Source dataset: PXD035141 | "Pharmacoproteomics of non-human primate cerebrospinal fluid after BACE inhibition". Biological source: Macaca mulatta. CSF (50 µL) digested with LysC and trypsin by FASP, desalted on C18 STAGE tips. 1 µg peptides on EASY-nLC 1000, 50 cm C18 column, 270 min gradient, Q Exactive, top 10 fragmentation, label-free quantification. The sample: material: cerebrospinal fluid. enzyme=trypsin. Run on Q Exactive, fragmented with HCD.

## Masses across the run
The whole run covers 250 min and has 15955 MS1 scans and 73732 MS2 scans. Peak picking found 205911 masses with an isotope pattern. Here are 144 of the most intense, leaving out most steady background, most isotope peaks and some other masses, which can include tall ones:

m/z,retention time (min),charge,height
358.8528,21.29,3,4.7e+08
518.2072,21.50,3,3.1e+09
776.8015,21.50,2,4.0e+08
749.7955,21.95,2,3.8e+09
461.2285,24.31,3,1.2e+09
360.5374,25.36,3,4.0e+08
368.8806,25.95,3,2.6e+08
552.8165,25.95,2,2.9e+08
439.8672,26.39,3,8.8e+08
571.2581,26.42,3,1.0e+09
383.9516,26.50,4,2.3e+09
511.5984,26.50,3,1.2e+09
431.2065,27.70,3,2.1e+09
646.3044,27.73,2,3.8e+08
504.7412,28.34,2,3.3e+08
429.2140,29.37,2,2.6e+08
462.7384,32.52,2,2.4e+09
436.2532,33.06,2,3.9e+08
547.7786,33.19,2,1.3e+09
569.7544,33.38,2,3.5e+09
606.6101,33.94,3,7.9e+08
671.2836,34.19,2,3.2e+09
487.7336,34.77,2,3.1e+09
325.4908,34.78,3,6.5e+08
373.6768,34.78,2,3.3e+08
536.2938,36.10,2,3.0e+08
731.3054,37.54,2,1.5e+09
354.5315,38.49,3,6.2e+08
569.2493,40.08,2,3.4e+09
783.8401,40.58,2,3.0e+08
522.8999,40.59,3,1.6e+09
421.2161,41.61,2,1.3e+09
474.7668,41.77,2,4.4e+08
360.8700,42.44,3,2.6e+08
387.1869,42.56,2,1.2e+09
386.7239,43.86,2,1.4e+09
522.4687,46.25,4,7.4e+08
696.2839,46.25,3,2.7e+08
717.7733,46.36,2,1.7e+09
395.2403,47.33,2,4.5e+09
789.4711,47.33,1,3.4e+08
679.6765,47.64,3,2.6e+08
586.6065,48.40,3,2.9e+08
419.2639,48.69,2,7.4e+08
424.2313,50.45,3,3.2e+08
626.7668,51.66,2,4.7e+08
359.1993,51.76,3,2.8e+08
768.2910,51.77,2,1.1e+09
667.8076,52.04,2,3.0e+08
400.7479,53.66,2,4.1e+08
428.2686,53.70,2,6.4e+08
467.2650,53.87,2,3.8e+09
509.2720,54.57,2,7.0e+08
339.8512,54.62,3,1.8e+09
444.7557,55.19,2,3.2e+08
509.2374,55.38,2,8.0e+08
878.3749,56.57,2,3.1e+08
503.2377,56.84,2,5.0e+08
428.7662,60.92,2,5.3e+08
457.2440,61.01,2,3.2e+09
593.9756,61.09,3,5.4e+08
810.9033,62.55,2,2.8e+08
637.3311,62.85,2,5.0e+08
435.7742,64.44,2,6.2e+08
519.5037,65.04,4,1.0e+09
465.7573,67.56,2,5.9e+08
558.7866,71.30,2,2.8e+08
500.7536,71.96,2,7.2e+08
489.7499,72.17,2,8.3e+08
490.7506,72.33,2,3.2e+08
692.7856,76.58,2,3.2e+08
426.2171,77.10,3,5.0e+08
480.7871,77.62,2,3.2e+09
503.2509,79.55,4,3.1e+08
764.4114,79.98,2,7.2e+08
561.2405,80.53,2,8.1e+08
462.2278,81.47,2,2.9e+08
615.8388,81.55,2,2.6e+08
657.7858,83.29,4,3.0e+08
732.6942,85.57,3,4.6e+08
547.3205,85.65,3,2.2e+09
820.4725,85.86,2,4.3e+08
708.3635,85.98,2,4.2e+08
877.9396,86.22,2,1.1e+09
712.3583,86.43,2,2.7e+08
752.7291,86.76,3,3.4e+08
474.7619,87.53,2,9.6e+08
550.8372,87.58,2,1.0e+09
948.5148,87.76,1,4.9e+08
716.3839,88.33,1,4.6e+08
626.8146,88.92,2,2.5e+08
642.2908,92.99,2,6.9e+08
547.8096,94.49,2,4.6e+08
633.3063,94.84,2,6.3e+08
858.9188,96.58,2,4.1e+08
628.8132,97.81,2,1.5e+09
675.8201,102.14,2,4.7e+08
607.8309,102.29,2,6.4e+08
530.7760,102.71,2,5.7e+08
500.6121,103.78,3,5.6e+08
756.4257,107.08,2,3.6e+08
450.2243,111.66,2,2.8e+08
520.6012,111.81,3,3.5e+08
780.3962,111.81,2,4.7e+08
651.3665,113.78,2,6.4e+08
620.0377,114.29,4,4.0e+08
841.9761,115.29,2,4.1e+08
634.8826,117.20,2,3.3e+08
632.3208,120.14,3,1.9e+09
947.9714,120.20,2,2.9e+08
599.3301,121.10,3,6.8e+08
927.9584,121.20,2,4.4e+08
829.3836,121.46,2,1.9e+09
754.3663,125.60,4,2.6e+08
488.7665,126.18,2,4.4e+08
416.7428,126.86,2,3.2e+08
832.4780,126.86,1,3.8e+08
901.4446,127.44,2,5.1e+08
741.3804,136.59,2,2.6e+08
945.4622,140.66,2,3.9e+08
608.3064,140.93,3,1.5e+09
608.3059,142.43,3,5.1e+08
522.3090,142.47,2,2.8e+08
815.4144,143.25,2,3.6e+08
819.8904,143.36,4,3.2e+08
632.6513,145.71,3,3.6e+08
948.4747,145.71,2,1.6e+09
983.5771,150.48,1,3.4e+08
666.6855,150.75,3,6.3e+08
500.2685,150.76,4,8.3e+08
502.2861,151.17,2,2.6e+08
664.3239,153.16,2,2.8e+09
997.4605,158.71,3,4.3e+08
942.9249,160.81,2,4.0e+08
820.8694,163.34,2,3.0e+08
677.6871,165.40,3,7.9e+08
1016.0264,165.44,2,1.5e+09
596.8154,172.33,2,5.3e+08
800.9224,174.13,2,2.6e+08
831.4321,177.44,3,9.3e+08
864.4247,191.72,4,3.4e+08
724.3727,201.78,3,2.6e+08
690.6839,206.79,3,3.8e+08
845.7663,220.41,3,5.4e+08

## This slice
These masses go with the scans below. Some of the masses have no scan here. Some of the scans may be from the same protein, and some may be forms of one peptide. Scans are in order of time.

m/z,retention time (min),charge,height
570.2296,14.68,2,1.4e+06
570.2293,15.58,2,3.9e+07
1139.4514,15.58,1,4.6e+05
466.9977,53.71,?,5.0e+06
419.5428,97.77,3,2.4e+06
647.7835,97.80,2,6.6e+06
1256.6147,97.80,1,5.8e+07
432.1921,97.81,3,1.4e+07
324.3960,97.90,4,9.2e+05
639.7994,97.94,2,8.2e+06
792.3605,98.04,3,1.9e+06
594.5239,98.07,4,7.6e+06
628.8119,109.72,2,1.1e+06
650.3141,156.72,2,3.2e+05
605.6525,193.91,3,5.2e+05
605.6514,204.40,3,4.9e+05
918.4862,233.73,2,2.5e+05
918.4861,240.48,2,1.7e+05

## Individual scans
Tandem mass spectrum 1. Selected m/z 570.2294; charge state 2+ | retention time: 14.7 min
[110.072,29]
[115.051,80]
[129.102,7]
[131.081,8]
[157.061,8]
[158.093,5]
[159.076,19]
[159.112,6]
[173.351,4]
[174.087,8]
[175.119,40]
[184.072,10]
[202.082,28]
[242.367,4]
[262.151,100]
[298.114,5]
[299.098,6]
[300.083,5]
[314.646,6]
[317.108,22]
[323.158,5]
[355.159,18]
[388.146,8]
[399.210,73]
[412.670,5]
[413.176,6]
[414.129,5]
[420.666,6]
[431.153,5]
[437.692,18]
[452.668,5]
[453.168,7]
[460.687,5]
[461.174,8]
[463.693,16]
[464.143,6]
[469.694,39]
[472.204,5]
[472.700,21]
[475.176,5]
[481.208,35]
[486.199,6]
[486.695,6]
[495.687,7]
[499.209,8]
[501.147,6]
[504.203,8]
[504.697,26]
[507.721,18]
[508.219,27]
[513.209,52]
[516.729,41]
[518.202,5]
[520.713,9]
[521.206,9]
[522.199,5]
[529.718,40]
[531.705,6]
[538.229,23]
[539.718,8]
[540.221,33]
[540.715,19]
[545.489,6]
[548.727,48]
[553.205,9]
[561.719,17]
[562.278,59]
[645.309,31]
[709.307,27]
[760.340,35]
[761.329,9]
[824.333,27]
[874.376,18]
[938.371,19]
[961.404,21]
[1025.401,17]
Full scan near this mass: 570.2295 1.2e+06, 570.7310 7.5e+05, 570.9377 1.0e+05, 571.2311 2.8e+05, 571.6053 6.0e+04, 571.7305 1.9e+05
ID: [+43.0058]-ASNDM[+15.9949]YHSR
Posterior probability: 90%
From: Cystatin-C (CST3, O19092)
Fragment matches: y2 at 262.151, b1 at 115.051, y3 at 399.210, y4 at 562.278, y8(2+) at 513.209, y1 at 175.119, y7(2+) at 469.694, y8-CH4SO(2+) at 481.208, y6-CH4SO at 760.340, y5-CH4SO at 645.309, imm H at 110.072, b2 at 202.082, y6 at 824.333, y5 at 709.307, y8-NH3(2+) at 504.697, precursor-CH4SO(2+) at 538.229, int(SND) at 317.108, y7 at 938.371, y5(2+) at 355.159, y7-CH4SO at 874.376, y7-CH4SO(2+) at 437.692, precursor-NH3(2+) at 561.719, y8 at 1025.401, b2-H2O at 184.072, a2 at 174.087, y8-H2O(2+) at 504.203, y7-NH3(2+) at 461.174, b3-NH3 at 299.098, int(SNDM[+15.9949]) at 464.143, b4-NH3 at 414.129, y7-H2O(2+) at 460.687, y6(2+) at 412.670, b4 at 431.153, y5-CH4SO(2+) at 323.158, y1-NH3 at 158.093, b3-H2O at 298.114

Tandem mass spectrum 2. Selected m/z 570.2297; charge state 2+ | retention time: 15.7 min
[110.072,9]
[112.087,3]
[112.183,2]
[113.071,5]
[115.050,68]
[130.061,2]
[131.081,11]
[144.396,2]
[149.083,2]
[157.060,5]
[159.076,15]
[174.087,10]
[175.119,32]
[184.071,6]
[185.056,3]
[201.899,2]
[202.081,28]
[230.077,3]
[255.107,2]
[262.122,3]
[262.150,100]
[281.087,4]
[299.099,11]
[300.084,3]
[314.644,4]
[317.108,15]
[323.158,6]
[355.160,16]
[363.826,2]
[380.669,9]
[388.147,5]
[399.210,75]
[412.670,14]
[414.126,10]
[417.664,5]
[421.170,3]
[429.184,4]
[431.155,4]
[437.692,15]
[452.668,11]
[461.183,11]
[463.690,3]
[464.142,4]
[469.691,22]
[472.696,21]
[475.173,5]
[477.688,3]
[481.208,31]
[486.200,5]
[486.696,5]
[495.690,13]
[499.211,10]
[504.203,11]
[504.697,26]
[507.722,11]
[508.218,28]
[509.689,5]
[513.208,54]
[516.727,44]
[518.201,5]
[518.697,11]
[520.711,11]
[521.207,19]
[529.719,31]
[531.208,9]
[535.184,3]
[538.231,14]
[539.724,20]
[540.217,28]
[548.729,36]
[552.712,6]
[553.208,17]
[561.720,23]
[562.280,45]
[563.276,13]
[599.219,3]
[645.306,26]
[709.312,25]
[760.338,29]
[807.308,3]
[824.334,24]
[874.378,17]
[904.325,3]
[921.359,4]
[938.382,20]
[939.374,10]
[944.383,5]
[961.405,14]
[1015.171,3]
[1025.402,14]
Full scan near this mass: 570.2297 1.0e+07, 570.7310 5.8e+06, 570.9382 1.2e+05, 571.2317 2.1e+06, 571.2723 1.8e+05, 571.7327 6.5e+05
The same precursor as scan 1. Shared peaks include scan 1's y5, y5(2+), y6, y6(2+), y7, y7(2+), y8 and y8(2+).
ID: [+43.0058]-ASNDM[+15.9949]YHSR
Posterior probability: 85%
From: Cystatin-C (CST3, O19092)
Fragment matches: y2 at 262.150, y3 at 399.210, b1 at 115.050, y8(2+) at 513.208, y4 at 562.280, y1 at 175.119, y8-CH4SO(2+) at 481.208, y6-CH4SO at 760.338, b2 at 202.081, y5-CH4SO at 645.306, y8-NH3(2+) at 504.697, y5 at 709.312, y6 at 824.334, precursor-NH3(2+) at 561.720, y7(2+) at 469.691, y7 at 938.382, y7-CH4SO at 874.378, y5(2+) at 355.160, int(SND) at 317.108, y7-CH4SO(2+) at 437.692, y6(2+) at 412.670, y8 at 1025.402, y8-CH4SO at 961.405, precursor-CH4SO(2+) at 538.231, y8-H2O(2+) at 504.203, b3-NH3 at 299.099, y7-NH3(2+) at 461.183, a2 at 174.087, b4-NH3 at 414.126, imm H at 110.072, y6-CH4SO(2+) at 380.669, b2-H2O at 184.071, y5-CH4SO(2+) at 323.158, int(SNDM[+15.9949]) at 464.142, y7-NH3 at 921.359, b4 at 431.155, imm R-NH3 at 112.087, int(ND) at 230.077, y6-NH3 at 807.308

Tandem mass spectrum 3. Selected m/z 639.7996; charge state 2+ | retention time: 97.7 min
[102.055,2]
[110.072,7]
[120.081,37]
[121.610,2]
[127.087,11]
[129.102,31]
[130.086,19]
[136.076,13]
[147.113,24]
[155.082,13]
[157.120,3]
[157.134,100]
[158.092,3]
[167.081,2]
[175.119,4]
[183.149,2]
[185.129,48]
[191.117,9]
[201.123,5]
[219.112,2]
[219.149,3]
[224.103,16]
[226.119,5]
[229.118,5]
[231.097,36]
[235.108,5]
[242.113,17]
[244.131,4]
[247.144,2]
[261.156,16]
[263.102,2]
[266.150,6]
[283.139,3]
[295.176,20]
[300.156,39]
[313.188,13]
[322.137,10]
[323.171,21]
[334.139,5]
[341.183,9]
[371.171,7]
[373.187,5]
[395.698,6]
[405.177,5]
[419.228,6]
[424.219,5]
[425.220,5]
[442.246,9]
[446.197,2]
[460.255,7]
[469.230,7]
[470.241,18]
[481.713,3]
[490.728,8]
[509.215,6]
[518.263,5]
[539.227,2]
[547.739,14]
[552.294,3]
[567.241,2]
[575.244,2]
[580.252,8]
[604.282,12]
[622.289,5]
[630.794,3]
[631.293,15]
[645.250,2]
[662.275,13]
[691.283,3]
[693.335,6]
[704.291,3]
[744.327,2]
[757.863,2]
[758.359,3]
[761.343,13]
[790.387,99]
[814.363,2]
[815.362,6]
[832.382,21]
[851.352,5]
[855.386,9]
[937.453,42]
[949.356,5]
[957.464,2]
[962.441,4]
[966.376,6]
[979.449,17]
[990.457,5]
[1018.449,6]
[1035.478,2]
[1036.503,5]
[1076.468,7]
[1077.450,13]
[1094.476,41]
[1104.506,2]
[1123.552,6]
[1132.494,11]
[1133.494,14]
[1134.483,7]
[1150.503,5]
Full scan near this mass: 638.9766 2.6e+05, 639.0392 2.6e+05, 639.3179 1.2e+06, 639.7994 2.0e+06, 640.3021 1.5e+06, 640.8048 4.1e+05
ID: ALDFAVSEYNK with a sodium ion in place of a proton (+21.982 Da); the site is not settled
Posterior probability: 90%
From: Cystatin-C (CST3, O19092)
Fragment matches: a2 at 157.134, b2 at 185.129, y9 at 1094.476, b3 at 300.156, imm F at 120.081, y1-H2O at 129.102, y1 at 147.113, y7 at 832.382, y1-NH3 at 130.086, y8 at 979.449, y2 at 261.156, precursor-NH3(2+) at 631.293, y9(2+) at 547.739, b10+i at 1133.494, y6 at 761.343, y5 at 662.275, imm Y at 136.076, y9-NH3 at 1077.450, y10(2+) at 604.282, b10 at 1132.494, int(FA-CO) at 191.117, b8 at 855.386, y9-H2O at 1076.468, y7-NH3 at 815.362, b9 at 1018.449, int(LD-CO) at 201.123, int(DF-CO) at 235.108, int(DFA) at 334.139, b5 at 518.263, a9 at 990.457, y3 at 424.219, int(LD) at 229.118, y2-NH3 at 244.131, y8-NH3(2+) at 481.713, precursor-H2O(2+) at 630.794, int(DF) at 263.102, int(FA) at 219.112, y9-NH3(2+) at 539.227, y7-H2O at 814.363, y4 at 575.244, y5-NH3 at 645.250

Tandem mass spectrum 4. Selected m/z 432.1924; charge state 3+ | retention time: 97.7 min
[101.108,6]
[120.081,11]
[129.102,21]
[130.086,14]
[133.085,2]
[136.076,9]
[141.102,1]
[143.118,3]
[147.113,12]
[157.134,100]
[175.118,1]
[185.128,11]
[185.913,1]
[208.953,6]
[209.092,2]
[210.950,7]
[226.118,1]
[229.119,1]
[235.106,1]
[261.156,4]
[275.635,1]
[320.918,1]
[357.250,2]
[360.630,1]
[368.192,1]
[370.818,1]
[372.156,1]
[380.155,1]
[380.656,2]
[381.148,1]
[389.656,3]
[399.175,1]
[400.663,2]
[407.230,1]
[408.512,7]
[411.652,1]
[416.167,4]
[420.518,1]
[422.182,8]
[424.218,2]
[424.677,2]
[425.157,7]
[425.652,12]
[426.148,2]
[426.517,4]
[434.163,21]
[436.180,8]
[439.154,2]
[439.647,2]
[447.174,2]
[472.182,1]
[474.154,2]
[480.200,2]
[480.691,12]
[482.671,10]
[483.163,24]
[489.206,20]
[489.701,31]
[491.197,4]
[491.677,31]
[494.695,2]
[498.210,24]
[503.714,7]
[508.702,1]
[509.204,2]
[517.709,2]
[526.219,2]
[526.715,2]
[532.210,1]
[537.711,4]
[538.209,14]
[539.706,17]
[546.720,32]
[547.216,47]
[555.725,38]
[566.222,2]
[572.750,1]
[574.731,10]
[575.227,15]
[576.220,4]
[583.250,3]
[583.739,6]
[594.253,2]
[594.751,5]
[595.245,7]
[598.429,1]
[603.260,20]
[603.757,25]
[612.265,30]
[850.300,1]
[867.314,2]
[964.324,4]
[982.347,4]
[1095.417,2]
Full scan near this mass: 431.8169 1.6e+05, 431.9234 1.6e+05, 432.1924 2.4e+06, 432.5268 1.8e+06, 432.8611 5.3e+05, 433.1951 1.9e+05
Relative to scan 3, the neutral mass is about 15.97 Da heavier. Shared peaks include scan 3's b2, y1, y2 and y3. Shifted by that mass, divided by the ion's charge: scan 3's y9(2+) to 555.725, y10(2+) to 612.265.
ID: ALDFAVSEYNK and a calcium ion in place of two protons (+37.947 Da), position not fixed by the fragments
Posterior probability: 90%
From: Cystatin-C (CST3, O19092)
Fragment matches: a2 at 157.134, y9-NH3(2+) at 547.216, y9(2+) at 555.725, y9-H2O(2+) at 546.720, y8-NH3(2+) at 489.701, y10(2+) at 612.265, y10-NH3(2+) at 603.757, y8(2+) at 498.210, y1-H2O at 129.102, y10-H2O(2+) at 603.260, y8-H2O(2+) at 489.206, y1-NH3 at 130.086, y1 at 147.113, b2 at 185.128, imm F at 120.081, imm Y at 136.076, y10(3+) at 408.512, imm K at 101.108, precursor-NH3(3+) at 426.517, y2 at 261.156, y7-NH3(2+) at 416.167, y3 at 424.218, y7(2+) at 424.677, int(LD) at 229.119, y6-H2O(2+) at 380.155, y9(3+) at 370.818

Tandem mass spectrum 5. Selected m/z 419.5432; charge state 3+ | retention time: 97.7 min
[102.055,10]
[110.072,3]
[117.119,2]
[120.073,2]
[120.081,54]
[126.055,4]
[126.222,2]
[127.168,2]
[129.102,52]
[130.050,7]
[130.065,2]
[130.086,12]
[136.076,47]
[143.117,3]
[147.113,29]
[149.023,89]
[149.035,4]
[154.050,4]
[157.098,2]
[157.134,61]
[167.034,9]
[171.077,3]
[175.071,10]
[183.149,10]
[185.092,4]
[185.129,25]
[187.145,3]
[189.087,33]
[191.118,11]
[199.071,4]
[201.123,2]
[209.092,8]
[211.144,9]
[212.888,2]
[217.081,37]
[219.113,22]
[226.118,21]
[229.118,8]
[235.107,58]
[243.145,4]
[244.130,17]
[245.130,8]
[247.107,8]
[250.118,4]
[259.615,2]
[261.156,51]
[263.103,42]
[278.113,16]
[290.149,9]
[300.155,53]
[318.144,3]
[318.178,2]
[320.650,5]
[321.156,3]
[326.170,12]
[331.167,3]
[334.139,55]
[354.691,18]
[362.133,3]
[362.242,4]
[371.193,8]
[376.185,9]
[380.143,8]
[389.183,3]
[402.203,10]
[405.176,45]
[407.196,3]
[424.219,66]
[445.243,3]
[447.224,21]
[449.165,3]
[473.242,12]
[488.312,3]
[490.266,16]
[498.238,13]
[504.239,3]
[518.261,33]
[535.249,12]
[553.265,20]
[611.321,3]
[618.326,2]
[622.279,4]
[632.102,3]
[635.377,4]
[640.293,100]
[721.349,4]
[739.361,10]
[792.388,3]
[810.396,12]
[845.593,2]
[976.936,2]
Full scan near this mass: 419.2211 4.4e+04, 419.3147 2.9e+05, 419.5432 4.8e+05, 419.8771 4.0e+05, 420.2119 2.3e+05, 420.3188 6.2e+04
Relative to scan 3, the neutral mass is about 21.98 Da lighter. The peaks in common include that scan's b2, b3, b5, y1, y2 and y3. Moved by the same mass: scan 3's y4 to 553.265, y5 to 640.293, y6 to 739.361, y7 to 810.396.
ID: ALDFAVSEYNK
Posterior probability: 99%
From: Cystatin-C (CST3, O19092)
Fragment matches: y5 at 640.293, y3 at 424.219, a2 at 157.134, int(DF-CO) at 235.107, int(DFA) at 334.139, imm F at 120.081, b3 at 300.155, y1-H2O at 129.102, y2 at 261.156, imm Y at 136.076, int(DF) at 263.103, int(SE) at 217.081, int(SE-CO) at 189.087, b5 at 518.261, y1 at 147.113, b2 at 185.129, int(FA) at 219.113, b4 at 447.224, y4 at 553.265, y2-NH3 at 244.130, a5 at 490.266, int(YN) at 278.113, y7 at 810.396, y4-H2O at 535.249, y1-NH3 at 130.086, int(FA-CO) at 191.118, y6 at 739.361, imm E at 102.055, int(LDF) at 376.185, int(SEY) at 380.143, int(LD) at 229.118, y5(2+) at 320.650, y2-H2O at 243.145, int(SE-H2O) at 199.071, y5-H2O at 622.279, int(YN-CO) at 250.118, y6-H2O at 721.349, int(SEY-H2O) at 362.133, y3-NH3 at 407.196, y7-H2O at 792.388, int(LD-CO) at 201.123

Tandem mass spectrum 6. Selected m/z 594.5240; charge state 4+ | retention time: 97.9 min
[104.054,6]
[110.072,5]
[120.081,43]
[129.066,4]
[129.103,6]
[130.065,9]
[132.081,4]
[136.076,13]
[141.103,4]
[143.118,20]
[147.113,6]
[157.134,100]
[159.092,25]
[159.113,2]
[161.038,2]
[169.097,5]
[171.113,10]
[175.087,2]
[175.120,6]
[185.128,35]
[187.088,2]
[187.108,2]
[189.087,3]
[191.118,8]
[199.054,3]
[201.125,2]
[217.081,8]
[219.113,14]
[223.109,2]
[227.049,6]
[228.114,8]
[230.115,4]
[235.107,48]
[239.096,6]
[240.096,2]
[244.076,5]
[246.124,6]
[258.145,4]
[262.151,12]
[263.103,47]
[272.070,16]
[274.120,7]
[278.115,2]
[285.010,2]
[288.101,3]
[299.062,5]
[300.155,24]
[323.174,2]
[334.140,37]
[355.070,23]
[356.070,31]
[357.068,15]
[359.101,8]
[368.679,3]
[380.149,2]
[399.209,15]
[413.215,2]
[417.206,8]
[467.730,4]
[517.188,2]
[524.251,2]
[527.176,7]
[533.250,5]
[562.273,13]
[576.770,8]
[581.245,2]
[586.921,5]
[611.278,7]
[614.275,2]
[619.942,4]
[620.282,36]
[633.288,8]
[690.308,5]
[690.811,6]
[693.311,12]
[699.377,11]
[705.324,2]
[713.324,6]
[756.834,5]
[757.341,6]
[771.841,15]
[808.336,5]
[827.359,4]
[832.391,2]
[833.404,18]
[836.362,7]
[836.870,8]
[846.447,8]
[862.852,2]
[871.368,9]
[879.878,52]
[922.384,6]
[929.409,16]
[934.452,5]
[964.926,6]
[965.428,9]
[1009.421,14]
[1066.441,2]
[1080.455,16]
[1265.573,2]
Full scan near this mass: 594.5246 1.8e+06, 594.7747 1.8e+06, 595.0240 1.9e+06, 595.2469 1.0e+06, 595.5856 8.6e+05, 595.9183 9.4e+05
Relative to scan 5, this peptide measures about 1118.46 Da heavier. The peaks in common include scan 5's b2 and b3. Moved by the same mass, divided by the ion's charge: scan 5's y1 to 1265.573 (y10 here), y5(2+) to 879.878 (y14(2+) here).
ID: ALDFAVSEYNK[+57.0215]ASNDMYHSR
Posterior probability: 90%
From: Cystatin-C (CST3, O19092)
Fragment matches: a2 at 157.134, y14(2+) at 879.878, int(DF-CO) at 235.107, int(DF) at 263.103, imm F at 120.081, int(DFA) at 334.140, b2 at 185.128, b3 at 300.155, int(AV-CO) at 143.118, b8 at 833.404, y15(2+) at 929.409, y9 at 1080.455, y12(2+) at 771.841, y3 at 399.209, int(FA) at 219.113, y8 at 1009.421, imm Y at 136.076, y4 at 562.273, y2 at 262.151, y5 at 693.311, int(AV) at 171.113, y14-NH3(2+) at 871.368, y16(2+)+i at 965.428, int(FA-CO) at 191.118, y13(2+)+i at 836.870, int(SE) at 217.081, y10(2+) at 633.288, y13(2+) at 836.362, y11(2+)+i at 690.811, y16(2+) at 964.926, y7 at 922.384, y1 at 175.120, imm M at 104.054, y11(2+) at 690.308, y6 at 808.336, imm H at 110.072, y14(3+) at 586.921, int(VS-H2O) at 169.097, y15(3+) at 619.942, int(AVS) at 258.145, y13-H2O(2+) at 827.359, int(SE-CO) at 189.087, y10 at 1265.573, int(VS-CO) at 159.113, int(VS) at 187.108, int(YN) at 278.115

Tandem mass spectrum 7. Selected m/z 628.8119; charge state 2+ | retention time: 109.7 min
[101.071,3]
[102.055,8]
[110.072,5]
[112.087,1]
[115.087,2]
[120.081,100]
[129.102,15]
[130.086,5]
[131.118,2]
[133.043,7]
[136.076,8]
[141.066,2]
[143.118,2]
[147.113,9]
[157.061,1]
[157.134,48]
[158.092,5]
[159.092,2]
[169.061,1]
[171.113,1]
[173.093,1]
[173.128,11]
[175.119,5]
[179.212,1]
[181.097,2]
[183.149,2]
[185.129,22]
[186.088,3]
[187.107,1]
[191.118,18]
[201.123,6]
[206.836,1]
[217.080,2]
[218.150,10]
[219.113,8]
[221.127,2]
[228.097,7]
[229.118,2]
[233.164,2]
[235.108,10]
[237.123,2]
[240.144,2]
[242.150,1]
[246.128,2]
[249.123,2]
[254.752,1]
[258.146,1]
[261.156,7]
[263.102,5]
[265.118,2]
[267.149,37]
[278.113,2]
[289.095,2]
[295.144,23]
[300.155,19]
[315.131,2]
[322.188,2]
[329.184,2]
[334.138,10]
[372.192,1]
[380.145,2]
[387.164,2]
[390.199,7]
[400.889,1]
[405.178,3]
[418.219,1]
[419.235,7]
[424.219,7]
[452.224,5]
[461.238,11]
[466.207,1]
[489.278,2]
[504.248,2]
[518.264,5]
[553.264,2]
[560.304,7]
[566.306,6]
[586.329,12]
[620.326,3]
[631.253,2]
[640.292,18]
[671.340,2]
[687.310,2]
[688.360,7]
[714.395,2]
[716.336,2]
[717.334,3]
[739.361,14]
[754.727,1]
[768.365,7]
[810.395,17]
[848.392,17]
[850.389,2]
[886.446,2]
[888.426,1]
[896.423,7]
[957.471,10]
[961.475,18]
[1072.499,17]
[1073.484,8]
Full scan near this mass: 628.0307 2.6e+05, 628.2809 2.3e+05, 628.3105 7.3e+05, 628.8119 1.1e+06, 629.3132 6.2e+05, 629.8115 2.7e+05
Same neutral mass as scan 5, at another charge, but 12 min later. The peaks in common include scan 5's b5, y1, y2, y3, y4, y5, y6 and y7.
ID: ALDFAVSEYNK
Posterior probability: 99%
From: Cystatin-C (CST3, O19092)
Fragment matches: imm F at 120.081, a2 at 157.134, b2 at 185.129, b3 at 300.155, int(FA-CO) at 191.118, y5 at 640.292, y9 at 1072.499, y7 at 810.395, y1-H2O at 129.102, y6 at 739.361, int(DFA) at 334.138, y8 at 957.471, int(DF-CO) at 235.108, y1 at 147.113, int(FA) at 219.113, imm Y at 136.076, imm E at 102.055, y3 at 424.219, y2 at 261.156, int(LD-CO) at 201.123, int(DF) at 263.102, y1-NH3 at 130.086, b5 at 518.264, int(SE) at 217.080, int(LD) at 229.118, y4 at 553.264, int(AV-CO) at 143.118, int(YN) at 278.113, int(SEY) at 380.145, int(VS) at 187.107, int(AV) at 171.113, int(AVS) at 258.146

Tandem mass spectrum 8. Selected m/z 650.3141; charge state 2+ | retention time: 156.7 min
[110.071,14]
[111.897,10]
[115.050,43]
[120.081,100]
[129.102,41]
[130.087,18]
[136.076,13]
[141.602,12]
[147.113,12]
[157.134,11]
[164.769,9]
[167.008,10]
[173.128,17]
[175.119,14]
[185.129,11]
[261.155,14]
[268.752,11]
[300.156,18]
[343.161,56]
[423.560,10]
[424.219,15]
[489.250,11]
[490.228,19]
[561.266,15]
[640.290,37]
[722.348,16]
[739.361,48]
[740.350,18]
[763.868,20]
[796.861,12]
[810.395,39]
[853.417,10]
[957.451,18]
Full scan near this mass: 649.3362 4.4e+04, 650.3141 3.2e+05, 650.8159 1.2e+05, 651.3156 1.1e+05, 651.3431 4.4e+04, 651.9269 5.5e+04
Relative to scan 7, the neutral mass is about 43.00 Da heavier. Recurring here: scan 7's y1, y2, y3, y5, y6 and y7. Moved by the same mass: scan 7's b3 to 343.161, b5 to 561.266.
ID: [+43.0058]-ALDFAVSEYNK
Posterior probability: 90%
From: Cystatin-C (CST3, O19092)
Fragment matches: imm F at 120.081, b3 at 343.161, y6 at 739.361, b1 at 115.050, y1-H2O at 129.102, y7 at 810.395, y5 at 640.290, b4 at 490.228, y1-NH3 at 130.087, y3 at 424.219, b5 at 561.266, y2 at 261.155, imm Y at 136.076, y1 at 147.113

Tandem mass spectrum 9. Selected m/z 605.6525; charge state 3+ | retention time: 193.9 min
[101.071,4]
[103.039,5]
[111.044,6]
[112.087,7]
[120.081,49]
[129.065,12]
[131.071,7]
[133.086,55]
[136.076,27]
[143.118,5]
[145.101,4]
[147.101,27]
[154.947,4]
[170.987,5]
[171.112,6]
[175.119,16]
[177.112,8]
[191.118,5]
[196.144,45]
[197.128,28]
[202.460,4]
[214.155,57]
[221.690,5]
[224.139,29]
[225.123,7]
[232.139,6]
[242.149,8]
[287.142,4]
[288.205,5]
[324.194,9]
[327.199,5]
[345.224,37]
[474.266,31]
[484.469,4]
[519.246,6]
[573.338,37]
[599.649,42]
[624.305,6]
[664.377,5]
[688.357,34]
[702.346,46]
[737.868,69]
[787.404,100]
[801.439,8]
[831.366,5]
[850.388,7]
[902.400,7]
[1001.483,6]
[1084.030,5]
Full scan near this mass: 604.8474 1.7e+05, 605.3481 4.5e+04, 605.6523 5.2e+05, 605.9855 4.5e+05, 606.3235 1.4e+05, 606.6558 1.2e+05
ID: unknown

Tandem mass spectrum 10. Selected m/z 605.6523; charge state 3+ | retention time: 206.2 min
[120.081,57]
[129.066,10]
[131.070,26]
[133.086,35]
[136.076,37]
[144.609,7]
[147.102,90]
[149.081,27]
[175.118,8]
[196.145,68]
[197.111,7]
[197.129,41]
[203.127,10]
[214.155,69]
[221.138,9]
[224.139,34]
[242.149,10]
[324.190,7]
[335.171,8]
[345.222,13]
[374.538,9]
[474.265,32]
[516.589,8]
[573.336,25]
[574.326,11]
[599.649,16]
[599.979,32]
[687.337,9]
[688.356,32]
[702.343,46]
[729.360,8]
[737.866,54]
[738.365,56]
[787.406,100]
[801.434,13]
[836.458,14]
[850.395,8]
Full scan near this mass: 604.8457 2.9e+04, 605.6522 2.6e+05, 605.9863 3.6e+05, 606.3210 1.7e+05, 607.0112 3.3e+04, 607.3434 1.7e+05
ID: not identified

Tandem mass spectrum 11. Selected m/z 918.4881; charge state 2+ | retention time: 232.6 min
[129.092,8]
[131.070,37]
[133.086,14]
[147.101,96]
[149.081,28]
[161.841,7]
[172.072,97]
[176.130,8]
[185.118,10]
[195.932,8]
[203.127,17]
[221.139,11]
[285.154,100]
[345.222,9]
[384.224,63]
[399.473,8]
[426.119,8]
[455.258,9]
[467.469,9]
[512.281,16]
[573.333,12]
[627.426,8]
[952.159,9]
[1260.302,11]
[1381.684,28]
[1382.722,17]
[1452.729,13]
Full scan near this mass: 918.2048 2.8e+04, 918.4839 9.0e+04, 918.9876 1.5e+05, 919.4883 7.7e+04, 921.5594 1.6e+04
ID: [+43.0058]-QIVAGVNYFLDVELGR
Posterior probability: 40%
From: Cystatin-C (CST3, O19092), if the peptide is right
Fragment matches: b2 at 285.154, b1 at 172.072, b3 at 384.224, y12 at 1381.684, b5 at 512.281, y13 at 1452.729, y5 at 573.333, y3 at 345.222, b4 at 455.258

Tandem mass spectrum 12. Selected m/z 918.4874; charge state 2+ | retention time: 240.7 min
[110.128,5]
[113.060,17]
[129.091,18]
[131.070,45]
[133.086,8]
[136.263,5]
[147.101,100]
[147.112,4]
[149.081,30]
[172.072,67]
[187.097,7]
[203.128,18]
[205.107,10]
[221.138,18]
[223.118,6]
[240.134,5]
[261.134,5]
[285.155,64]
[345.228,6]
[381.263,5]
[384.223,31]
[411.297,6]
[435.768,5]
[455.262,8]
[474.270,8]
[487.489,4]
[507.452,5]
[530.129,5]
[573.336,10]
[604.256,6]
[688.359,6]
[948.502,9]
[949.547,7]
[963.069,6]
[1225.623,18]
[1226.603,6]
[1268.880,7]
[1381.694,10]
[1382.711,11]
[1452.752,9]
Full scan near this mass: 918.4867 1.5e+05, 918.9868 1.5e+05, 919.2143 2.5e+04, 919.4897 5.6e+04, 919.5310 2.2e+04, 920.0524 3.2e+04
ID: [+43.0058]-QIVAGVNYFLDVELGR
Posterior probability: 90%
From: Cystatin-C (CST3, O19092)
Fragment matches: b1 at 172.072, b2 at 285.155, b3 at 384.223, y10 at 1225.623, y12 at 1381.694, y5 at 573.336, y8 at 948.502, y13 at 1452.752, y4 at 474.270, b4 at 455.262, y6 at 688.359, y3 at 345.228

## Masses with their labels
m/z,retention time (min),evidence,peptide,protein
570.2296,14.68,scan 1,[+43.0058]-ASNDM[+15.9949]YHSR,CST3
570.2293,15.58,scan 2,[+43.0058]-ASNDM[+15.9949]YHSR,CST3
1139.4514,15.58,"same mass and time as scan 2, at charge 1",[+43.0058]-ASNDM[+15.9949]YHSR,CST3
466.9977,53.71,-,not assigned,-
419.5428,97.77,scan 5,ALDFAVSEYNK,CST3
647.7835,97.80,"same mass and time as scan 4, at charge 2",ALDFAVSEYNK + a calcium ion in place of two protons (+37.947 Da) (site open),CST3
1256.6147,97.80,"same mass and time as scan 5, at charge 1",ALDFAVSEYNK,CST3
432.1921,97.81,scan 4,ALDFAVSEYNK with a calcium ion in place of two protons (+37.947 Da); the site is not settled,CST3
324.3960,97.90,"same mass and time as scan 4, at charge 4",ALDFAVSEYNK + a calcium ion in place of two protons (+37.947 Da) (site open),CST3
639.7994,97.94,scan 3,"ALDFAVSEYNK plus a sodium ion in place of a proton (+21.982 Da), site not determined",CST3
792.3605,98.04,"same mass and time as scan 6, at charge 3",ALDFAVSEYNK[+57.0215]ASNDMYHSR,CST3
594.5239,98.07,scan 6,ALDFAVSEYNK[+57.0215]ASNDMYHSR,CST3
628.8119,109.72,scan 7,ALDFAVSEYNK,CST3
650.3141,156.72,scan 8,[+43.0058]-ALDFAVSEYNK,CST3
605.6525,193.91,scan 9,not assigned,-
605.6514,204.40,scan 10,not assigned,-
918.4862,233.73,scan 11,[+43.0058]-QIVAGVNYFLDVELGR (only a guess),"CST3, if the peptide is right"
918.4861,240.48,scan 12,[+43.0058]-QIVAGVNYFLDVELGR,CST3

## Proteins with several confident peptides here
- Scans 1, 2, 3, 4, 5, 6, 7, 8 and 12: 4 peptides of Cystatin-C (CST3, O19092). These scans cover residues 52-71 and 81-96 of its 146 residues. Scan 11 may belong here too.